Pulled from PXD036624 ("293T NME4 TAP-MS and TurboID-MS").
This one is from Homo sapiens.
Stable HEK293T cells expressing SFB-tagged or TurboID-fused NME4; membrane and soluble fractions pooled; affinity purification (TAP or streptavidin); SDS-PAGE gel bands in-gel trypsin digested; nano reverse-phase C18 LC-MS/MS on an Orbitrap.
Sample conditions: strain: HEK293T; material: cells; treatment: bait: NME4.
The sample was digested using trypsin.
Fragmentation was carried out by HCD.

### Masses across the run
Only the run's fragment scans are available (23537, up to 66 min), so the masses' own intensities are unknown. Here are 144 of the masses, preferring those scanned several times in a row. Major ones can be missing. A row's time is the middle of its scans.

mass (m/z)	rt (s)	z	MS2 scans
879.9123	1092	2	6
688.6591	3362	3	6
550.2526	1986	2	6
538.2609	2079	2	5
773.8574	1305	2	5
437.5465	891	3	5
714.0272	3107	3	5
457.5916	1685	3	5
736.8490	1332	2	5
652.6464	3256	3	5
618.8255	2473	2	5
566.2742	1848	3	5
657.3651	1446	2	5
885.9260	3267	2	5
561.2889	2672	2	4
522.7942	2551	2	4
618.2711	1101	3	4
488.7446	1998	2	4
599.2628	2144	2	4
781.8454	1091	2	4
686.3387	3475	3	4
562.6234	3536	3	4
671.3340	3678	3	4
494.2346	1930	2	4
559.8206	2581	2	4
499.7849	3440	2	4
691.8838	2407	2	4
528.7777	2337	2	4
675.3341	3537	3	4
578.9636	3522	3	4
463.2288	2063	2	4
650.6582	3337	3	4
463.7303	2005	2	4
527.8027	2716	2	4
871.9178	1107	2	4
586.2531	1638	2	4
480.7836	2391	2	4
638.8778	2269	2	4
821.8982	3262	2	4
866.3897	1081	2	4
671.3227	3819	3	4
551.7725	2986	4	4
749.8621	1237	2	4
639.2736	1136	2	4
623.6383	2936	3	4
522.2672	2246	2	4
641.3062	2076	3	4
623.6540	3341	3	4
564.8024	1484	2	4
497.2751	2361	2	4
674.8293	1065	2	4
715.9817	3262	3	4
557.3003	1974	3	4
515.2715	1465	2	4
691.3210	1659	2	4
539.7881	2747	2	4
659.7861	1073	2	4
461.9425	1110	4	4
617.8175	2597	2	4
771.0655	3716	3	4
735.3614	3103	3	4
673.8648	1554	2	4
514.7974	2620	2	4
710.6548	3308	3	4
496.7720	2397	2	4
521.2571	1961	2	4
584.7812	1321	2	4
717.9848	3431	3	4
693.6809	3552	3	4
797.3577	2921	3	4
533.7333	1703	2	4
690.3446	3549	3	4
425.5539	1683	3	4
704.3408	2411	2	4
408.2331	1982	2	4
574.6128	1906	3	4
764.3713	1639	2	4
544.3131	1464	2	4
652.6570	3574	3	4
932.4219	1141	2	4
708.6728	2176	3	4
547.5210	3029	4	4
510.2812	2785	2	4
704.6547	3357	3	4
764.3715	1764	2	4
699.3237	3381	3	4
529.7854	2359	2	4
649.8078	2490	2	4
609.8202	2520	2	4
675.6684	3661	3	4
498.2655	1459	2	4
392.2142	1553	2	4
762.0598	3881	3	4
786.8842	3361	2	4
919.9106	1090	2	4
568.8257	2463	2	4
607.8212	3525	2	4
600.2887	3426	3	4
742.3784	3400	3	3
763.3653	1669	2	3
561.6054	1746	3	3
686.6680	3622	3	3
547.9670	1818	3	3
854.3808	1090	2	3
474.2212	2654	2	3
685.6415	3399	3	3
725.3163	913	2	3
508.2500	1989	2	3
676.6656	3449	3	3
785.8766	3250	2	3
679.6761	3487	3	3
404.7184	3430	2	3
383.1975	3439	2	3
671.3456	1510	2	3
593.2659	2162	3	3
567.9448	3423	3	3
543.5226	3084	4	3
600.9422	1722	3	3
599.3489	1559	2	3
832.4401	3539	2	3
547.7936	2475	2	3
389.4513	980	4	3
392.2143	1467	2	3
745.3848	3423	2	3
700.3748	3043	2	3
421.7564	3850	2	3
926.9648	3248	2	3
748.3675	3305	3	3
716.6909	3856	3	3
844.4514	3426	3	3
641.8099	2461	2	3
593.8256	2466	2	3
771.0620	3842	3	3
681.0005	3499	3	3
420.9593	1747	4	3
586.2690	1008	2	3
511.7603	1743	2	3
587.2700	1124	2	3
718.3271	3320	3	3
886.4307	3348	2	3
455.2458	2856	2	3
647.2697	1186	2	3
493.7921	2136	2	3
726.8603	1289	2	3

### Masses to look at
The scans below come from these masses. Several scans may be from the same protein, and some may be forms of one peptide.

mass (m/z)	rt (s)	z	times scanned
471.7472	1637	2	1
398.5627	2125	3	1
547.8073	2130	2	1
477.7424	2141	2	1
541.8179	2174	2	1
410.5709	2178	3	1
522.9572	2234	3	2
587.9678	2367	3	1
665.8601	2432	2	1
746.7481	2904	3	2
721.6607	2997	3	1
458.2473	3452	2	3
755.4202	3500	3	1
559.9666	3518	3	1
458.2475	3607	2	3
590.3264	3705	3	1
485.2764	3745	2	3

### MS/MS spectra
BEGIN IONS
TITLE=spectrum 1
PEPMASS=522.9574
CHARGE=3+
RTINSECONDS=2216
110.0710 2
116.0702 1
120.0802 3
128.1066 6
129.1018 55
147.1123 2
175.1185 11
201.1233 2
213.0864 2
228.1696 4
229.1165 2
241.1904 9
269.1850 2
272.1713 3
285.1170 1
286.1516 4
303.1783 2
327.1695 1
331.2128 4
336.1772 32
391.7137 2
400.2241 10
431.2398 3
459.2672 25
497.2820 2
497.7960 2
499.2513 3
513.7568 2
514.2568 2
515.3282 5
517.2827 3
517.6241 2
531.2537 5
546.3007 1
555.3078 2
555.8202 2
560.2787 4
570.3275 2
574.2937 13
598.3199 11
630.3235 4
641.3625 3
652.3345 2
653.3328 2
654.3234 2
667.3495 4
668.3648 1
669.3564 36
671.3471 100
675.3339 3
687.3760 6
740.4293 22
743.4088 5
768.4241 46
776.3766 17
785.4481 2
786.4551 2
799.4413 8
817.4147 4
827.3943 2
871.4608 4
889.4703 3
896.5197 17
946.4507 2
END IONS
Peptide call: unknown

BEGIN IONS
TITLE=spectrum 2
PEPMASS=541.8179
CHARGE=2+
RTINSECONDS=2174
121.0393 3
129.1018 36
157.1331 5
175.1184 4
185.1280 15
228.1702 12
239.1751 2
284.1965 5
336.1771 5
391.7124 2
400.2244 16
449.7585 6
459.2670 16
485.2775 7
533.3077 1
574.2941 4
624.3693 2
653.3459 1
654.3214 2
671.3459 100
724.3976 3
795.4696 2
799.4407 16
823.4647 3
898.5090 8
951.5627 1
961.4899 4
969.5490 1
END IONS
Peptide call: LAVKPDGVQR
Match confidence: 99%
Protein: Nucleoside diphosphate kinase 3 (NME3, Q13232)
What each peak is: a2+ = 157.13; y1+ = 175.12; b2+ = 185.13; int VK = 228.17; b3+ = 284.20; y6++ = 336.18; y7-NH3++ = 391.71; y7++ = 400.22; y8++ = 449.76; y4+ = 459.27; y9++ = 485.28; precursor-NH3++ = 533.31; y5+ = 574.29; b6+ = 624.37; y6-NH3+ = 654.32; y6+ = 671.35; y7+ = 799.44; y8+ = 898.51; y9+ = 969.55

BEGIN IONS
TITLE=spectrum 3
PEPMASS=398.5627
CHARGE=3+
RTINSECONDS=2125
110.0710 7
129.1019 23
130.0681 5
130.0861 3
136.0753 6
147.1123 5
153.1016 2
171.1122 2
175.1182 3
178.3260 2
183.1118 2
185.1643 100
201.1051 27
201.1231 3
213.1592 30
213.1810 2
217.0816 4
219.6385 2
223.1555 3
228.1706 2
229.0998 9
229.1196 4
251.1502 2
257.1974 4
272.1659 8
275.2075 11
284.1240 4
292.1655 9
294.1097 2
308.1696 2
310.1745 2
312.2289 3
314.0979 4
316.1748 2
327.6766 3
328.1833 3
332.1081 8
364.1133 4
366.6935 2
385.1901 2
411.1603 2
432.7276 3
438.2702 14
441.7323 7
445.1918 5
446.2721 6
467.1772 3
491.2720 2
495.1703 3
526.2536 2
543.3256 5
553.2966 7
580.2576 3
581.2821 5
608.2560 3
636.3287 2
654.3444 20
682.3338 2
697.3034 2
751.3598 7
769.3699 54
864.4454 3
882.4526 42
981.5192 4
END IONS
Peptide call: VLVLDTDYKK
Match confidence: 99%
Protein: Beta-lactoglobulin (LGB, P02754, Bos taurus), a common contaminant
What each peak is: y1-H2O+ = 129.10; y1-NH3+ = 130.09; imm(Y) = 136.08; y1+ = 147.11; a2+ = 185.16; int LD-CO = 201.12; b2+ = 213.16; int DT = 217.08; y3++ = 219.64; int LD = 229.12; y2-H2O+ = 257.20; y2+ = 275.21; int YK = 292.17; b3+ = 312.23; int DTD-H2O = 314.10; y5++ = 327.68; int VLD = 328.18; int DTD = 332.11; y6++ = 385.19; y7-H2O++ = 432.73; y3+ = 438.27; y7++ = 441.73; int LDTD = 445.19; int DTDY = 495.17; y4+ = 553.30; y5-H2O+ = 636.33; y5+ = 654.34; y6-H2O+ = 751.36; y6+ = 769.37; y7-H2O+ = 864.45; y7+ = 882.45; y8+ = 981.52

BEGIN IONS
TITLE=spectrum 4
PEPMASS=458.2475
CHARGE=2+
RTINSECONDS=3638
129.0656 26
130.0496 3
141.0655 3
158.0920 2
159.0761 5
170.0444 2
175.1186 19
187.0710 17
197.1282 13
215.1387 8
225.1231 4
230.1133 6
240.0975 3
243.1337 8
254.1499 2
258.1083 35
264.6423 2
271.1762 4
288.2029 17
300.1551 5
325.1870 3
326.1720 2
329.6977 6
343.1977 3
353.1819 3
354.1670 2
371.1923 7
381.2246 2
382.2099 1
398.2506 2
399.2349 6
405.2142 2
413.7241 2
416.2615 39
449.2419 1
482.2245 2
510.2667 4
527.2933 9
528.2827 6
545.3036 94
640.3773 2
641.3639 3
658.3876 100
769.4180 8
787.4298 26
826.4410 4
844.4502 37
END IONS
Peptide call: QELQELR
Match confidence: 75%
Protein: Leucine zipper putative tumor suppressor 1 (LZTS1, Q9Y250) (or a close relative), if the peptide is right
What each peak is: y1-NH3+ = 158.09; y1+ = 175.12; int EL-CO = 215.14; int EL-H2O = 225.12; a2+ = 230.11; b2-H2O+ = 240.10; int EL = 243.13; b2+ = 258.11; y4-NH3++ = 264.64; y2-NH3+ = 271.18; y2+ = 288.20; y5++ = 329.70; a3+ = 343.20; b3-H2O+ = 353.18; b3-NH3+ = 354.17; b3+ = 371.19; y3-H2O+ = 399.23; precursor-H2O++ = 449.24; b4-NH3+ = 482.22; y4-H2O+ = 527.29; y4-NH3+ = 528.28; y4+ = 545.30; y5-H2O+ = 640.38; y5-NH3+ = 641.36; y5+ = 658.39; y6-H2O+ = 769.42; y6+ = 787.43

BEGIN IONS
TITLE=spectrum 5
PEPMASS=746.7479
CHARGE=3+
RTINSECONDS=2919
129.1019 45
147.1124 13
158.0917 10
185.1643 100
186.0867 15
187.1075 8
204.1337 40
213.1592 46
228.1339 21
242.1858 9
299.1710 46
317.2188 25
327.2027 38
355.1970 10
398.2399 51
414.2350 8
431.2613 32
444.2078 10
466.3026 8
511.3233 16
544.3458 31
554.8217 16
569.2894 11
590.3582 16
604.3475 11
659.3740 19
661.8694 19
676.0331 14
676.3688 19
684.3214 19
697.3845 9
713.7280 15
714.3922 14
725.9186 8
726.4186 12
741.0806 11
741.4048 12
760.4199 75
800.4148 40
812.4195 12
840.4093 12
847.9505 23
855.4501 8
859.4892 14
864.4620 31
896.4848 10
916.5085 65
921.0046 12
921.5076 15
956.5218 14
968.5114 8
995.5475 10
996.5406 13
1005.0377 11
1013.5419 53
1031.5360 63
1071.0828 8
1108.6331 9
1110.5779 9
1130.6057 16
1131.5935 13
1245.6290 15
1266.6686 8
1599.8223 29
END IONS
Peptide call: VLNALKPEKDVDGVTDINLGK
Match confidence: 99%
Protein: Monofunctional C1-tetrahydrofolate synthase, mitochondrial (MTHFD1L, Q6UB35)
What each peak is: y1-H2O+ = 129.10; y1+ = 147.11; int NA-CO = 158.09; a2+ = 185.16; int NA = 186.09; y2-NH3+ = 187.11; y2+ = 204.13; b2+ = 213.16; int LN = 228.13; int LK = 242.19; int LNA = 299.17; y3+ = 317.22; b3+ = 327.20; int KPE = 355.20; b4+ = 398.24; y4-NH3+ = 414.24; y4+ = 431.26; int TDIN = 444.21; b5+ = 511.32; y5+ = 544.35; b10++ = 554.82; int PEKDV = 569.29; y6+ = 659.37; b12++ = 661.87; y19+++ = 676.03; y19+++ 13C = 676.37; int PEKDVD = 684.32; y20+++ = 713.73; precursor-NH3+++ = 741.08; y7+ = 760.42; y15++ = 800.41; b16++ = 847.95; y16-H2O++ = 855.45; y8+ = 859.49; y16++ = 864.46; y9+ = 916.51; y17++ = 921.00; y17++ 13C = 921.51; y18++ = 956.52; y19-NH3++ = 1005.04; y19++ = 1013.54; y10+ = 1031.54; b10+ = 1108.63; y11+ = 1130.61; y12+ = 1245.63; y15+ = 1599.82

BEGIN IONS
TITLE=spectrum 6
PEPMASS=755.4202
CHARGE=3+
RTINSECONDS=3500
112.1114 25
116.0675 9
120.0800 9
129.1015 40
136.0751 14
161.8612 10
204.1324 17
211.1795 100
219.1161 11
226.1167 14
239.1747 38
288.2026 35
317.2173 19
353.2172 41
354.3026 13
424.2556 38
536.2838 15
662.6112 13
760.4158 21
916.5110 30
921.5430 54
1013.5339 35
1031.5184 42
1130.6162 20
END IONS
Peptide call: (+26.02)-VLNALKPEKDVDGVTDINLGK
Match confidence: 40%
Protein: Monofunctional C1-tetrahydrofolate synthase, mitochondrial (MTHFD1L, Q6UB35), if the peptide is right
What each peak is: y1-H2O+ = 129.10; y2+ = 204.13; a2+ = 211.18; b2+ = 239.17; y3+ = 317.22; b3+ = 353.22; b4+ = 424.26; y7+ = 760.42; y9+ = 916.51; y19++ = 1013.53; y10+ = 1031.52; y11+ = 1130.62

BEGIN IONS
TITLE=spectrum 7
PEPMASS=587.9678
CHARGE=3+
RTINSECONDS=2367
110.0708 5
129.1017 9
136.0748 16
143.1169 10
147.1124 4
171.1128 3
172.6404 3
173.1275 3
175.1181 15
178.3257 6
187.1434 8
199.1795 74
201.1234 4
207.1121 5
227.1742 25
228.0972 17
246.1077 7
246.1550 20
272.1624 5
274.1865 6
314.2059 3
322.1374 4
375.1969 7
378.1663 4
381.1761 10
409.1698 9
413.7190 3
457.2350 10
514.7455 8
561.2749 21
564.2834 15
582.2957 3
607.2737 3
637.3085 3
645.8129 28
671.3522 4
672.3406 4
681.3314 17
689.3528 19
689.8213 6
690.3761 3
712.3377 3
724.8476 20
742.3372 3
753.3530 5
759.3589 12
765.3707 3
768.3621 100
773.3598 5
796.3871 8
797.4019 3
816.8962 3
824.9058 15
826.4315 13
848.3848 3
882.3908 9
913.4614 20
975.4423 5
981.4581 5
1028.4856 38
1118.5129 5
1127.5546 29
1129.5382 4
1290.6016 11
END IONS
Peptide call: LLSSAYVDSHKWEAR
Match confidence: 99%
Protein: Small ribosomal subunit protein mS27 (MRPS27, Q92552)
What each peak is: imm(H) = 110.07; imm(Y) = 136.07; int LS-CO = 173.13; y1+ = 175.12; a2+ = 199.18; int LS = 201.12; b2+ = 227.17; int SSA-H2O = 228.10; int SSA = 246.11; y2+ = 246.16; b3+ = 314.21; int SAY = 322.14; y3+ = 375.20; int YVD = 378.17; int SSAY = 409.17; y6++ = 413.72; y7++ = 457.24; y8++ = 514.75; y4+ = 561.27; y9++ = 564.28; precursor-NH3+++ = 582.30; y10++ = 645.81; y5-NH3+ = 672.34; y11++ = 681.33; y12++ = 724.85; y13-H2O++ = 759.36; y13++ = 768.36; y14++ = 824.91; y6+ = 826.43; y7+ = 913.46; y8+ = 1028.49; y9+ = 1127.55

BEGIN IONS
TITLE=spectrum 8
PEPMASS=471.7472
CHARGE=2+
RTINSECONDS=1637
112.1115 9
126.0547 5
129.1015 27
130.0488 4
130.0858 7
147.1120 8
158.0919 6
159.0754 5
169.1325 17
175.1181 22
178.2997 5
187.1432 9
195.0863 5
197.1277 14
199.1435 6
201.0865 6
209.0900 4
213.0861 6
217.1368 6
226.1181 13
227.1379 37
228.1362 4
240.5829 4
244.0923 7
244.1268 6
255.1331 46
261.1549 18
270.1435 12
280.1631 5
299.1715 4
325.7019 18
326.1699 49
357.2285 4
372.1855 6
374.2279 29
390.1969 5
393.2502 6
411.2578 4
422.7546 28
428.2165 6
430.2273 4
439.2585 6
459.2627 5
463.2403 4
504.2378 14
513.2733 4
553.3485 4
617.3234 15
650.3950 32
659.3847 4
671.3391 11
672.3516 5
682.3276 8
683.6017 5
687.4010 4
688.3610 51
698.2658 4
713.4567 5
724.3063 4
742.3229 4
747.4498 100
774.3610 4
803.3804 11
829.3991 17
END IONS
Peptide call: (+26.02)-IDALNENK
Match confidence: 85%
Protein: Beta-lactoglobulin (LGB, P02754, Bos taurus), a common contaminant
What each peak is: a1+ = 112.11; y1-H2O+ = 129.10; y1-NH3+ = 130.09; y1+ = 147.11; a2+ = 227.14; y2-NH3+ = 244.13; b2+ = 255.13; y2+ = 261.15; int ALN = 299.17; b3+ = 326.17; y3-H2O+ = 372.19; y3+ = 390.20; a4+ = 411.26; b4+ = 439.26; y4+ = 504.24; y5+ = 617.32; y6-NH3+ = 671.34; y6+ = 688.36; y7+ = 803.38

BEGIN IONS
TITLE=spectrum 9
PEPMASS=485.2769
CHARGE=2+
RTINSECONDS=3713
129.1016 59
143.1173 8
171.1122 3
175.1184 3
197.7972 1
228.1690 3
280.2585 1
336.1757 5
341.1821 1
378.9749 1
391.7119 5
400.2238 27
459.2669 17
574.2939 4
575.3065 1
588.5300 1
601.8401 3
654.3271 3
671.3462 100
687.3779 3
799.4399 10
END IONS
Peptide call: unidentified

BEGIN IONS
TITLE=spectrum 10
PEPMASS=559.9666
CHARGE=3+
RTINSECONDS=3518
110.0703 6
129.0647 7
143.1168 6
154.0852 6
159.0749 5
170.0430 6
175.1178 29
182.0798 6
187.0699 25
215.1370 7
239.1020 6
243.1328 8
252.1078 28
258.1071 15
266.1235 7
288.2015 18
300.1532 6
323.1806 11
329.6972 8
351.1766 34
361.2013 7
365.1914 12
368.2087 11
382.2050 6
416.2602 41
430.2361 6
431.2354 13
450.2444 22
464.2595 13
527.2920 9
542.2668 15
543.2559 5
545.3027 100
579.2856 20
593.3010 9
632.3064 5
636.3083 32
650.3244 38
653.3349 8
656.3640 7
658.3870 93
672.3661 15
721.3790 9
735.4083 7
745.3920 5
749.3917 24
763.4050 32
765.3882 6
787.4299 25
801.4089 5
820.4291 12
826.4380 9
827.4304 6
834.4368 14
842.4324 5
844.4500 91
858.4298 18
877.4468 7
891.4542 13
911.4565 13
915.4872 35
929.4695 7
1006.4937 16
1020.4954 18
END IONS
Peptide call: LTSSRLDAAFAEIQR
Match confidence: 98%
Protein: Inactive ubiquitin carboxyl-terminal hydrolase 17-like protein 7 (USP17L7, P0C7H9) (or a close relative)
What each peak is: int DA-CO = 159.07; y1+ = 175.12; int DA = 187.07; b2+ = 215.14; int EI = 243.13; int DAA = 258.11; int LDA = 300.15; b6++ = 329.70; y6++ = 382.21; y3+ = 416.26; b5-H2O+ = 527.29; b5+ = 545.30; b6+ = 658.39; y6-H2O+ = 745.39; y6+ = 763.41; b8-H2O+ = 826.44; b8-NH3+ = 827.43; y7+ = 834.44; b8+ = 844.45; b9+ = 915.49; y9+ = 1020.50

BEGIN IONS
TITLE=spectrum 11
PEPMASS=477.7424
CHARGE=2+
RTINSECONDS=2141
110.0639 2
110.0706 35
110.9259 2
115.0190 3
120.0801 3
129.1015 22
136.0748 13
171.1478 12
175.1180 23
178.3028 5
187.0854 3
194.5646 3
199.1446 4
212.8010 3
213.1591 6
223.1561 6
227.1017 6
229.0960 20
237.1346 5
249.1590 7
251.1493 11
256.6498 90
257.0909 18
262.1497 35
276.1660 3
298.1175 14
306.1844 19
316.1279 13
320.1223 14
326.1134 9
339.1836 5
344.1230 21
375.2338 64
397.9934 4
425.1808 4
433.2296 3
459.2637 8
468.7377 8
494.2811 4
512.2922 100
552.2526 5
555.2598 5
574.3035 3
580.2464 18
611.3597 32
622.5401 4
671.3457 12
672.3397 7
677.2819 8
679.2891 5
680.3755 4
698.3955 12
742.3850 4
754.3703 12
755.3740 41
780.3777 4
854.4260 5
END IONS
Peptide call: (+26.02)-EMGVHISR
Match confidence: 80%
Protein: Arf-GAP with SH3 domain, ANK repeat and PH domain-containing protein 1 (ASAP1, Q9ULH1), if the peptide is right
What each peak is: imm(H) = 110.07; y1+ = 175.12; int HI-CO = 223.16; int VH = 237.13; int HI = 251.15; y4++ = 256.65; y2+ = 262.15; y5++ = 306.18; a3+ = 316.13; b3-H2O+ = 326.11; b3+ = 344.12; y3+ = 375.23; b4-H2O+ = 425.18; precursor-H2O++ = 468.74; y4-H2O+ = 494.28; y4+ = 512.29; b5+ = 580.25; y5+ = 611.36

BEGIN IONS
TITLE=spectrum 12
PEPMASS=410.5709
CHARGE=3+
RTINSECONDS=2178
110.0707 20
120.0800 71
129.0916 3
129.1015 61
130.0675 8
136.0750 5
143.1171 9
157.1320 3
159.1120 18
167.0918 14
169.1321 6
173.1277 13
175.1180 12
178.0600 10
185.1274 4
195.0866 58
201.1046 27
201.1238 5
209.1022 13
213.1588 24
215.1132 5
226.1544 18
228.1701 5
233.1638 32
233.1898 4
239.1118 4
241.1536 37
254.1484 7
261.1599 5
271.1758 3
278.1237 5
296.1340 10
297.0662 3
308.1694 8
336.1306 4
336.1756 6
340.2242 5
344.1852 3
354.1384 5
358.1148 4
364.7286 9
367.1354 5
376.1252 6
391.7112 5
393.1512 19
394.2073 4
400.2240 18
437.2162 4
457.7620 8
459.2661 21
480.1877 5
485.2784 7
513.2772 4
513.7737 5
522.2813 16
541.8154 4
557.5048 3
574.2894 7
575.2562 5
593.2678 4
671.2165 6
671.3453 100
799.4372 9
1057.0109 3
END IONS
Against scan 2, this peptide measures about 147.07 Da heavier. The peaks in common include scan 2's y1+, y4+, y5+, y6+, y6++, y7+, y7++ and y9++.
Peptide call: FLAVKPDGVQR
Match confidence: 99%
Protein: Nucleoside diphosphate kinase 3 (NME3, Q13232)
What each peak is: imm(F) = 120.08; y1+ = 175.12; a2+ = 233.16; b2+ = 261.16; b5-H2O++ = 271.18; y6++ = 336.18; y7-NH3++ = 391.71; y7++ = 400.22; y4+ = 459.27; y9++ = 485.28; y10++ = 541.82; y5+ = 574.29; y6+ = 671.35; y7+ = 799.44

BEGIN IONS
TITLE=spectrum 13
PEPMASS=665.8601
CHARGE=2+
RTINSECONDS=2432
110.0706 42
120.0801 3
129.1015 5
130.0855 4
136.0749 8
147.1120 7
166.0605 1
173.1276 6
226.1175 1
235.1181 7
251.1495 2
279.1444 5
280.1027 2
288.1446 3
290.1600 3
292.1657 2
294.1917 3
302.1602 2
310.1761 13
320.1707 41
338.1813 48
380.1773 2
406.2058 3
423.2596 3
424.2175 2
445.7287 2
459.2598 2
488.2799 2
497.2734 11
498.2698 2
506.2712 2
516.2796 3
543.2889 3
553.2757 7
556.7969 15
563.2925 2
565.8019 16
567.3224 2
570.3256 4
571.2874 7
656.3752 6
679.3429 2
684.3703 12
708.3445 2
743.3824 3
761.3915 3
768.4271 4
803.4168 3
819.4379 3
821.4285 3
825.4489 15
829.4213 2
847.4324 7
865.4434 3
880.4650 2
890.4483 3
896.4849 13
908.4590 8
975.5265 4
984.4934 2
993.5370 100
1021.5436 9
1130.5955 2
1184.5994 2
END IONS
Peptide call: not identified

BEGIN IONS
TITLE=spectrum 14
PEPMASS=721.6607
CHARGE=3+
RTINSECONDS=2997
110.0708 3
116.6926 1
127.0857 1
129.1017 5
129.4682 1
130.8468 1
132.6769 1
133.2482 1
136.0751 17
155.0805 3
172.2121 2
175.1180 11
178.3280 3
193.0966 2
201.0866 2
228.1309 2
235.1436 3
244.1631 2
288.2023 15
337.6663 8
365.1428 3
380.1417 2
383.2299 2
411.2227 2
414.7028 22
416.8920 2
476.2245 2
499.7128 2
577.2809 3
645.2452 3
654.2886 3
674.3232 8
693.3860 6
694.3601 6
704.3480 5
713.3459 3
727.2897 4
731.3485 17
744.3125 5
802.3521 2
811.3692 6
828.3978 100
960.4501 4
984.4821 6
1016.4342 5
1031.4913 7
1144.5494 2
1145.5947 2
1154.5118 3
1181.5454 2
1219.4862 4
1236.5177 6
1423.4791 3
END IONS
Peptide call: AENNSEVGASGYGVPGPTWDR
Match confidence: 99%
Protein: ATP-dependent RNA helicase A (DHX9, Q08211)
What each peak is: int PG-CO = 127.09; imm(Y) = 136.08; int PG = 155.08; y1+ = 175.12; b2+ = 201.09; y5++ = 337.67; int SGYG = 365.14; y7++ = 414.70; y3+ = 476.22; b6+ = 645.25; int PGPTWD = 654.29; y5+ = 674.32; b7-NH3+ = 727.29; y6+ = 731.35; b7+ = 744.31; y7-NH3+ = 811.37; y7+ = 828.40; y9+ = 984.48; b11+ = 1016.43; b13-NH3+ = 1219.49; b13+ = 1236.52

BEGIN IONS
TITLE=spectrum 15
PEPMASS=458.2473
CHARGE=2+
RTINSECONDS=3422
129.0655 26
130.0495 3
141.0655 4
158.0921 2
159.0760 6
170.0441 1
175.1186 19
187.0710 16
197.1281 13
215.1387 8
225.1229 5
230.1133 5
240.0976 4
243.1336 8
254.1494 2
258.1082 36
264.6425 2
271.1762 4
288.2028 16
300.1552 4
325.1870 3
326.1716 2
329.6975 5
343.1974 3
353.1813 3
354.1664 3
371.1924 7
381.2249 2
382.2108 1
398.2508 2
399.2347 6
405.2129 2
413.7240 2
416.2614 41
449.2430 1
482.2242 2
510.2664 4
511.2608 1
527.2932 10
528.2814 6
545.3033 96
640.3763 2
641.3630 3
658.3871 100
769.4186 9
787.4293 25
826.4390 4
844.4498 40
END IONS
Peptide call: QELQELR
Match confidence: 75%
Protein: Leucine zipper putative tumor suppressor 1 (LZTS1, Q9Y250) (or a close relative), if the peptide is right
What each peak is: y1-NH3+ = 158.09; y1+ = 175.12; int EL-CO = 215.14; int EL-H2O = 225.12; a2+ = 230.11; b2-H2O+ = 240.10; int EL = 243.13; b2+ = 258.11; y4-NH3++ = 264.64; y2-NH3+ = 271.18; y2+ = 288.20; y5++ = 329.70; a3+ = 343.20; b3-H2O+ = 353.18; b3-NH3+ = 354.17; b3+ = 371.19; y3-H2O+ = 399.23; precursor-H2O++ = 449.24; b4-NH3+ = 482.22; y4-H2O+ = 527.29; y4-NH3+ = 528.28; y4+ = 545.30; y5-H2O+ = 640.38; y5-NH3+ = 641.36; y5+ = 658.39; y6-H2O+ = 769.42; y6+ = 787.43

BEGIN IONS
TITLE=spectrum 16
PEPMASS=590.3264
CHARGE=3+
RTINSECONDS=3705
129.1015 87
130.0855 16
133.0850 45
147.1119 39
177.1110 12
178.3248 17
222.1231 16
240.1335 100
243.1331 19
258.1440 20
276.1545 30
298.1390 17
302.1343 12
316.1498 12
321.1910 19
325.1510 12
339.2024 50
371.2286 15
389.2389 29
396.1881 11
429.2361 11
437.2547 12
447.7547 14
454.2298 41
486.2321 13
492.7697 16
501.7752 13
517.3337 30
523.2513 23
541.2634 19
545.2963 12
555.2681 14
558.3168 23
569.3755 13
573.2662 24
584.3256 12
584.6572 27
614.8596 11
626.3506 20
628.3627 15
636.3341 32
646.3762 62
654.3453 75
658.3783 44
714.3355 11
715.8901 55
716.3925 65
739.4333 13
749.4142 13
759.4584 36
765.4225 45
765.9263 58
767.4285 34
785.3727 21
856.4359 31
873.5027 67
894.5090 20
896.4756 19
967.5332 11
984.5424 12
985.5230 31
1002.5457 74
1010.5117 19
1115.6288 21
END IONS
Peptide call: (-17.03)-QKVDSLLENLEKIEK
Match confidence: 99%
Protein: Heterogeneous nuclear ribonucleoproteins C1/C2 (HNRNPC, P07910) (or a close relative)
What each peak is: y1-H2O+ = 129.10; y1-NH3+ = 130.09; y1+ = 147.11; b2-H2O+ = 222.12; b2+ = 240.13; int LE = 243.13; y2-H2O+ = 258.14; y2+ = 276.15; int DSL-H2O = 298.14; int VDS = 302.13; int DSL = 316.15; b3-H2O+ = 321.19; b3+ = 339.20; y3-H2O+ = 371.23; y3+ = 389.24; int DSLL = 429.24; y7++ = 437.25; b4+ = 454.23; y8-H2O++ = 492.77; y8++ = 501.78; y4+ = 517.33; b5-H2O+ = 523.25; b5+ = 541.26; y9++ = 558.32; precursor-H2O+++ = 584.33; precursor-NH3+++ = 584.66; y10++ = 614.86; a6+ = 626.35; y5-H2O+ = 628.36; b6-H2O+ = 636.33; y5+ = 646.38; b6+ = 654.35; y11++ = 658.38; y12++ = 715.89; y12++ 13C = 716.39; a7+ = 739.43; b7-H2O+ = 749.41; y6+ = 759.46; y13++ = 765.42; y13++ 13C = 765.93; b7+ = 767.43; y7+ = 873.50; b8+ = 896.48; y8-H2O+ = 984.54; y8-NH3+ = 985.52; y8+ = 1002.55; b9+ = 1010.51; y9+ = 1115.63

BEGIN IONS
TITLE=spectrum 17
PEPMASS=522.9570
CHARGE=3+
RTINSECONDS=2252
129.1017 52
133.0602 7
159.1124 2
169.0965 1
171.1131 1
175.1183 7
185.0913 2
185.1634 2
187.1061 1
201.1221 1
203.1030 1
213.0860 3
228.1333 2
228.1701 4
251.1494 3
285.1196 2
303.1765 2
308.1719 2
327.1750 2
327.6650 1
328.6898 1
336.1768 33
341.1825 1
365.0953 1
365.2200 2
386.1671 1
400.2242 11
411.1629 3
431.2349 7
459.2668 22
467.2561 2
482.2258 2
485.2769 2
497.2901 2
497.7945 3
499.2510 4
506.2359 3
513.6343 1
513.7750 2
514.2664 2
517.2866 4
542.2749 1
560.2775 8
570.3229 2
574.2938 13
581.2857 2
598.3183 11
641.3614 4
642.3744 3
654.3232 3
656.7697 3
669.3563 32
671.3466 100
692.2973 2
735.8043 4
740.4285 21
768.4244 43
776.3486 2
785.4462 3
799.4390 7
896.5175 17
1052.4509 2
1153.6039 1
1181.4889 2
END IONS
Peptide call: none found

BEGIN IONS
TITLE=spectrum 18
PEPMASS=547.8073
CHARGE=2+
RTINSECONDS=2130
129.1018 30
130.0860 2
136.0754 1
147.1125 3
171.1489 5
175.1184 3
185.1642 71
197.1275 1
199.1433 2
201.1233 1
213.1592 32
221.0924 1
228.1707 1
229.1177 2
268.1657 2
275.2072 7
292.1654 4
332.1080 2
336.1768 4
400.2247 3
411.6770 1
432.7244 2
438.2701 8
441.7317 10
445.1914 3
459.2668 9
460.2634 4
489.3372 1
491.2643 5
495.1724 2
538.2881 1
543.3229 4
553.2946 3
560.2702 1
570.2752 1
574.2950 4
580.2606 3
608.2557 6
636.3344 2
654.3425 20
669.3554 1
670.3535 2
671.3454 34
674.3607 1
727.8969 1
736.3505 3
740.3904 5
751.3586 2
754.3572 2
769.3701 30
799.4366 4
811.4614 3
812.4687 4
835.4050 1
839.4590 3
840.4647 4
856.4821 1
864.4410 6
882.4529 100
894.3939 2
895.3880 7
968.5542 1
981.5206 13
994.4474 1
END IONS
Against scan 3, the neutral mass is about 99.07 Da lighter. Recurring here: scan 3's y2+, y3+, y4+, y5+, y6+, y7+, y7++ and y8+. Shifted by that mass: that scan's b3+ to 213.16 (b2+ here).
Peptide call: LVLDTDYKK
Match confidence: 99%
Protein: Beta-lactoglobulin (LGB, P02754, Bos taurus), a common contaminant
What each peak is: y1-H2O+ = 129.10; y1-NH3+ = 130.09; imm(Y) = 136.08; y1+ = 147.11; a2+ = 185.16; int LD-CO = 201.12; b2+ = 213.16; int LD = 229.12; y2+ = 275.21; int YK = 292.17; int DTD = 332.11; y7-H2O++ = 432.72; y3+ = 438.27; y7++ = 441.73; int LDTD = 445.19; y8++ = 491.26; int DTDY = 495.17; y4+ = 553.29; y5-H2O+ = 636.33; y5+ = 654.34; y6-H2O+ = 751.36; y6+ = 769.37; y7-H2O+ = 864.44; y7+ = 882.45; y8+ = 981.52

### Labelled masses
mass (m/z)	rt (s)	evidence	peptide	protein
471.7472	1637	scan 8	(+26.02)-IDALNENK	LGB of Bos taurus, a contaminant
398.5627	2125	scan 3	VLVLDTDYKK	LGB of Bos taurus, a contaminant
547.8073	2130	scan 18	LVLDTDYKK	LGB of Bos taurus, a contaminant
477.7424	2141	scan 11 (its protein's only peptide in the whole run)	(+26.02)-EMGVHISR (uncertain)	ASAP1, if the peptide is right (rests on one peptide)
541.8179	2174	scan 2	LAVKPDGVQR	NME3
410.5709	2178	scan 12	FLAVKPDGVQR	NME3
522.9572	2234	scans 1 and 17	unknown	-
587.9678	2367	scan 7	LLSSAYVDSHKWEAR	MRPS27
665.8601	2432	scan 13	unknown	-
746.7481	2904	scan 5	VLNALKPEKDVDGVTDINLGK	MTHFD1L
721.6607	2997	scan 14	AENNSEVGASGYGVPGPTWDR	DHX9
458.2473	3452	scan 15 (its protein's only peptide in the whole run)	QELQELR (uncertain)	LZTS1 (or a close relative), if the peptide is right (rests on one peptide)
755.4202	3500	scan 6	(+26.02)-VLNALKPEKDVDGVTDINLGK (only a guess)	MTHFD1L, if the peptide is right
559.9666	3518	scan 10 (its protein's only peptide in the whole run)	LTSSRLDAAFAEIQR	USP17L7 (or a close relative) (rests on one peptide)
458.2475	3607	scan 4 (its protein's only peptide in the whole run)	QELQELR (uncertain)	LZTS1 (or a close relative), if the peptide is right (rests on one peptide)
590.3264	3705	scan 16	(-17.03)-QKVDSLLENLEKIEK	HNRNPC (or a close relative)
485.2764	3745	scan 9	unknown	-

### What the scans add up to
- Scans 2 and 12: 2 peptides of Nucleoside diphosphate kinase 3 (NME3, Q13232). These scans cover residues 25-35 of its 169 residues.
- Scans 3, 8 and 18: 3 peptides of Beta-lactoglobulin (LGB, P02754, Bos taurus), a common contaminant. These scans cover residues 100-117 of its 178 residues.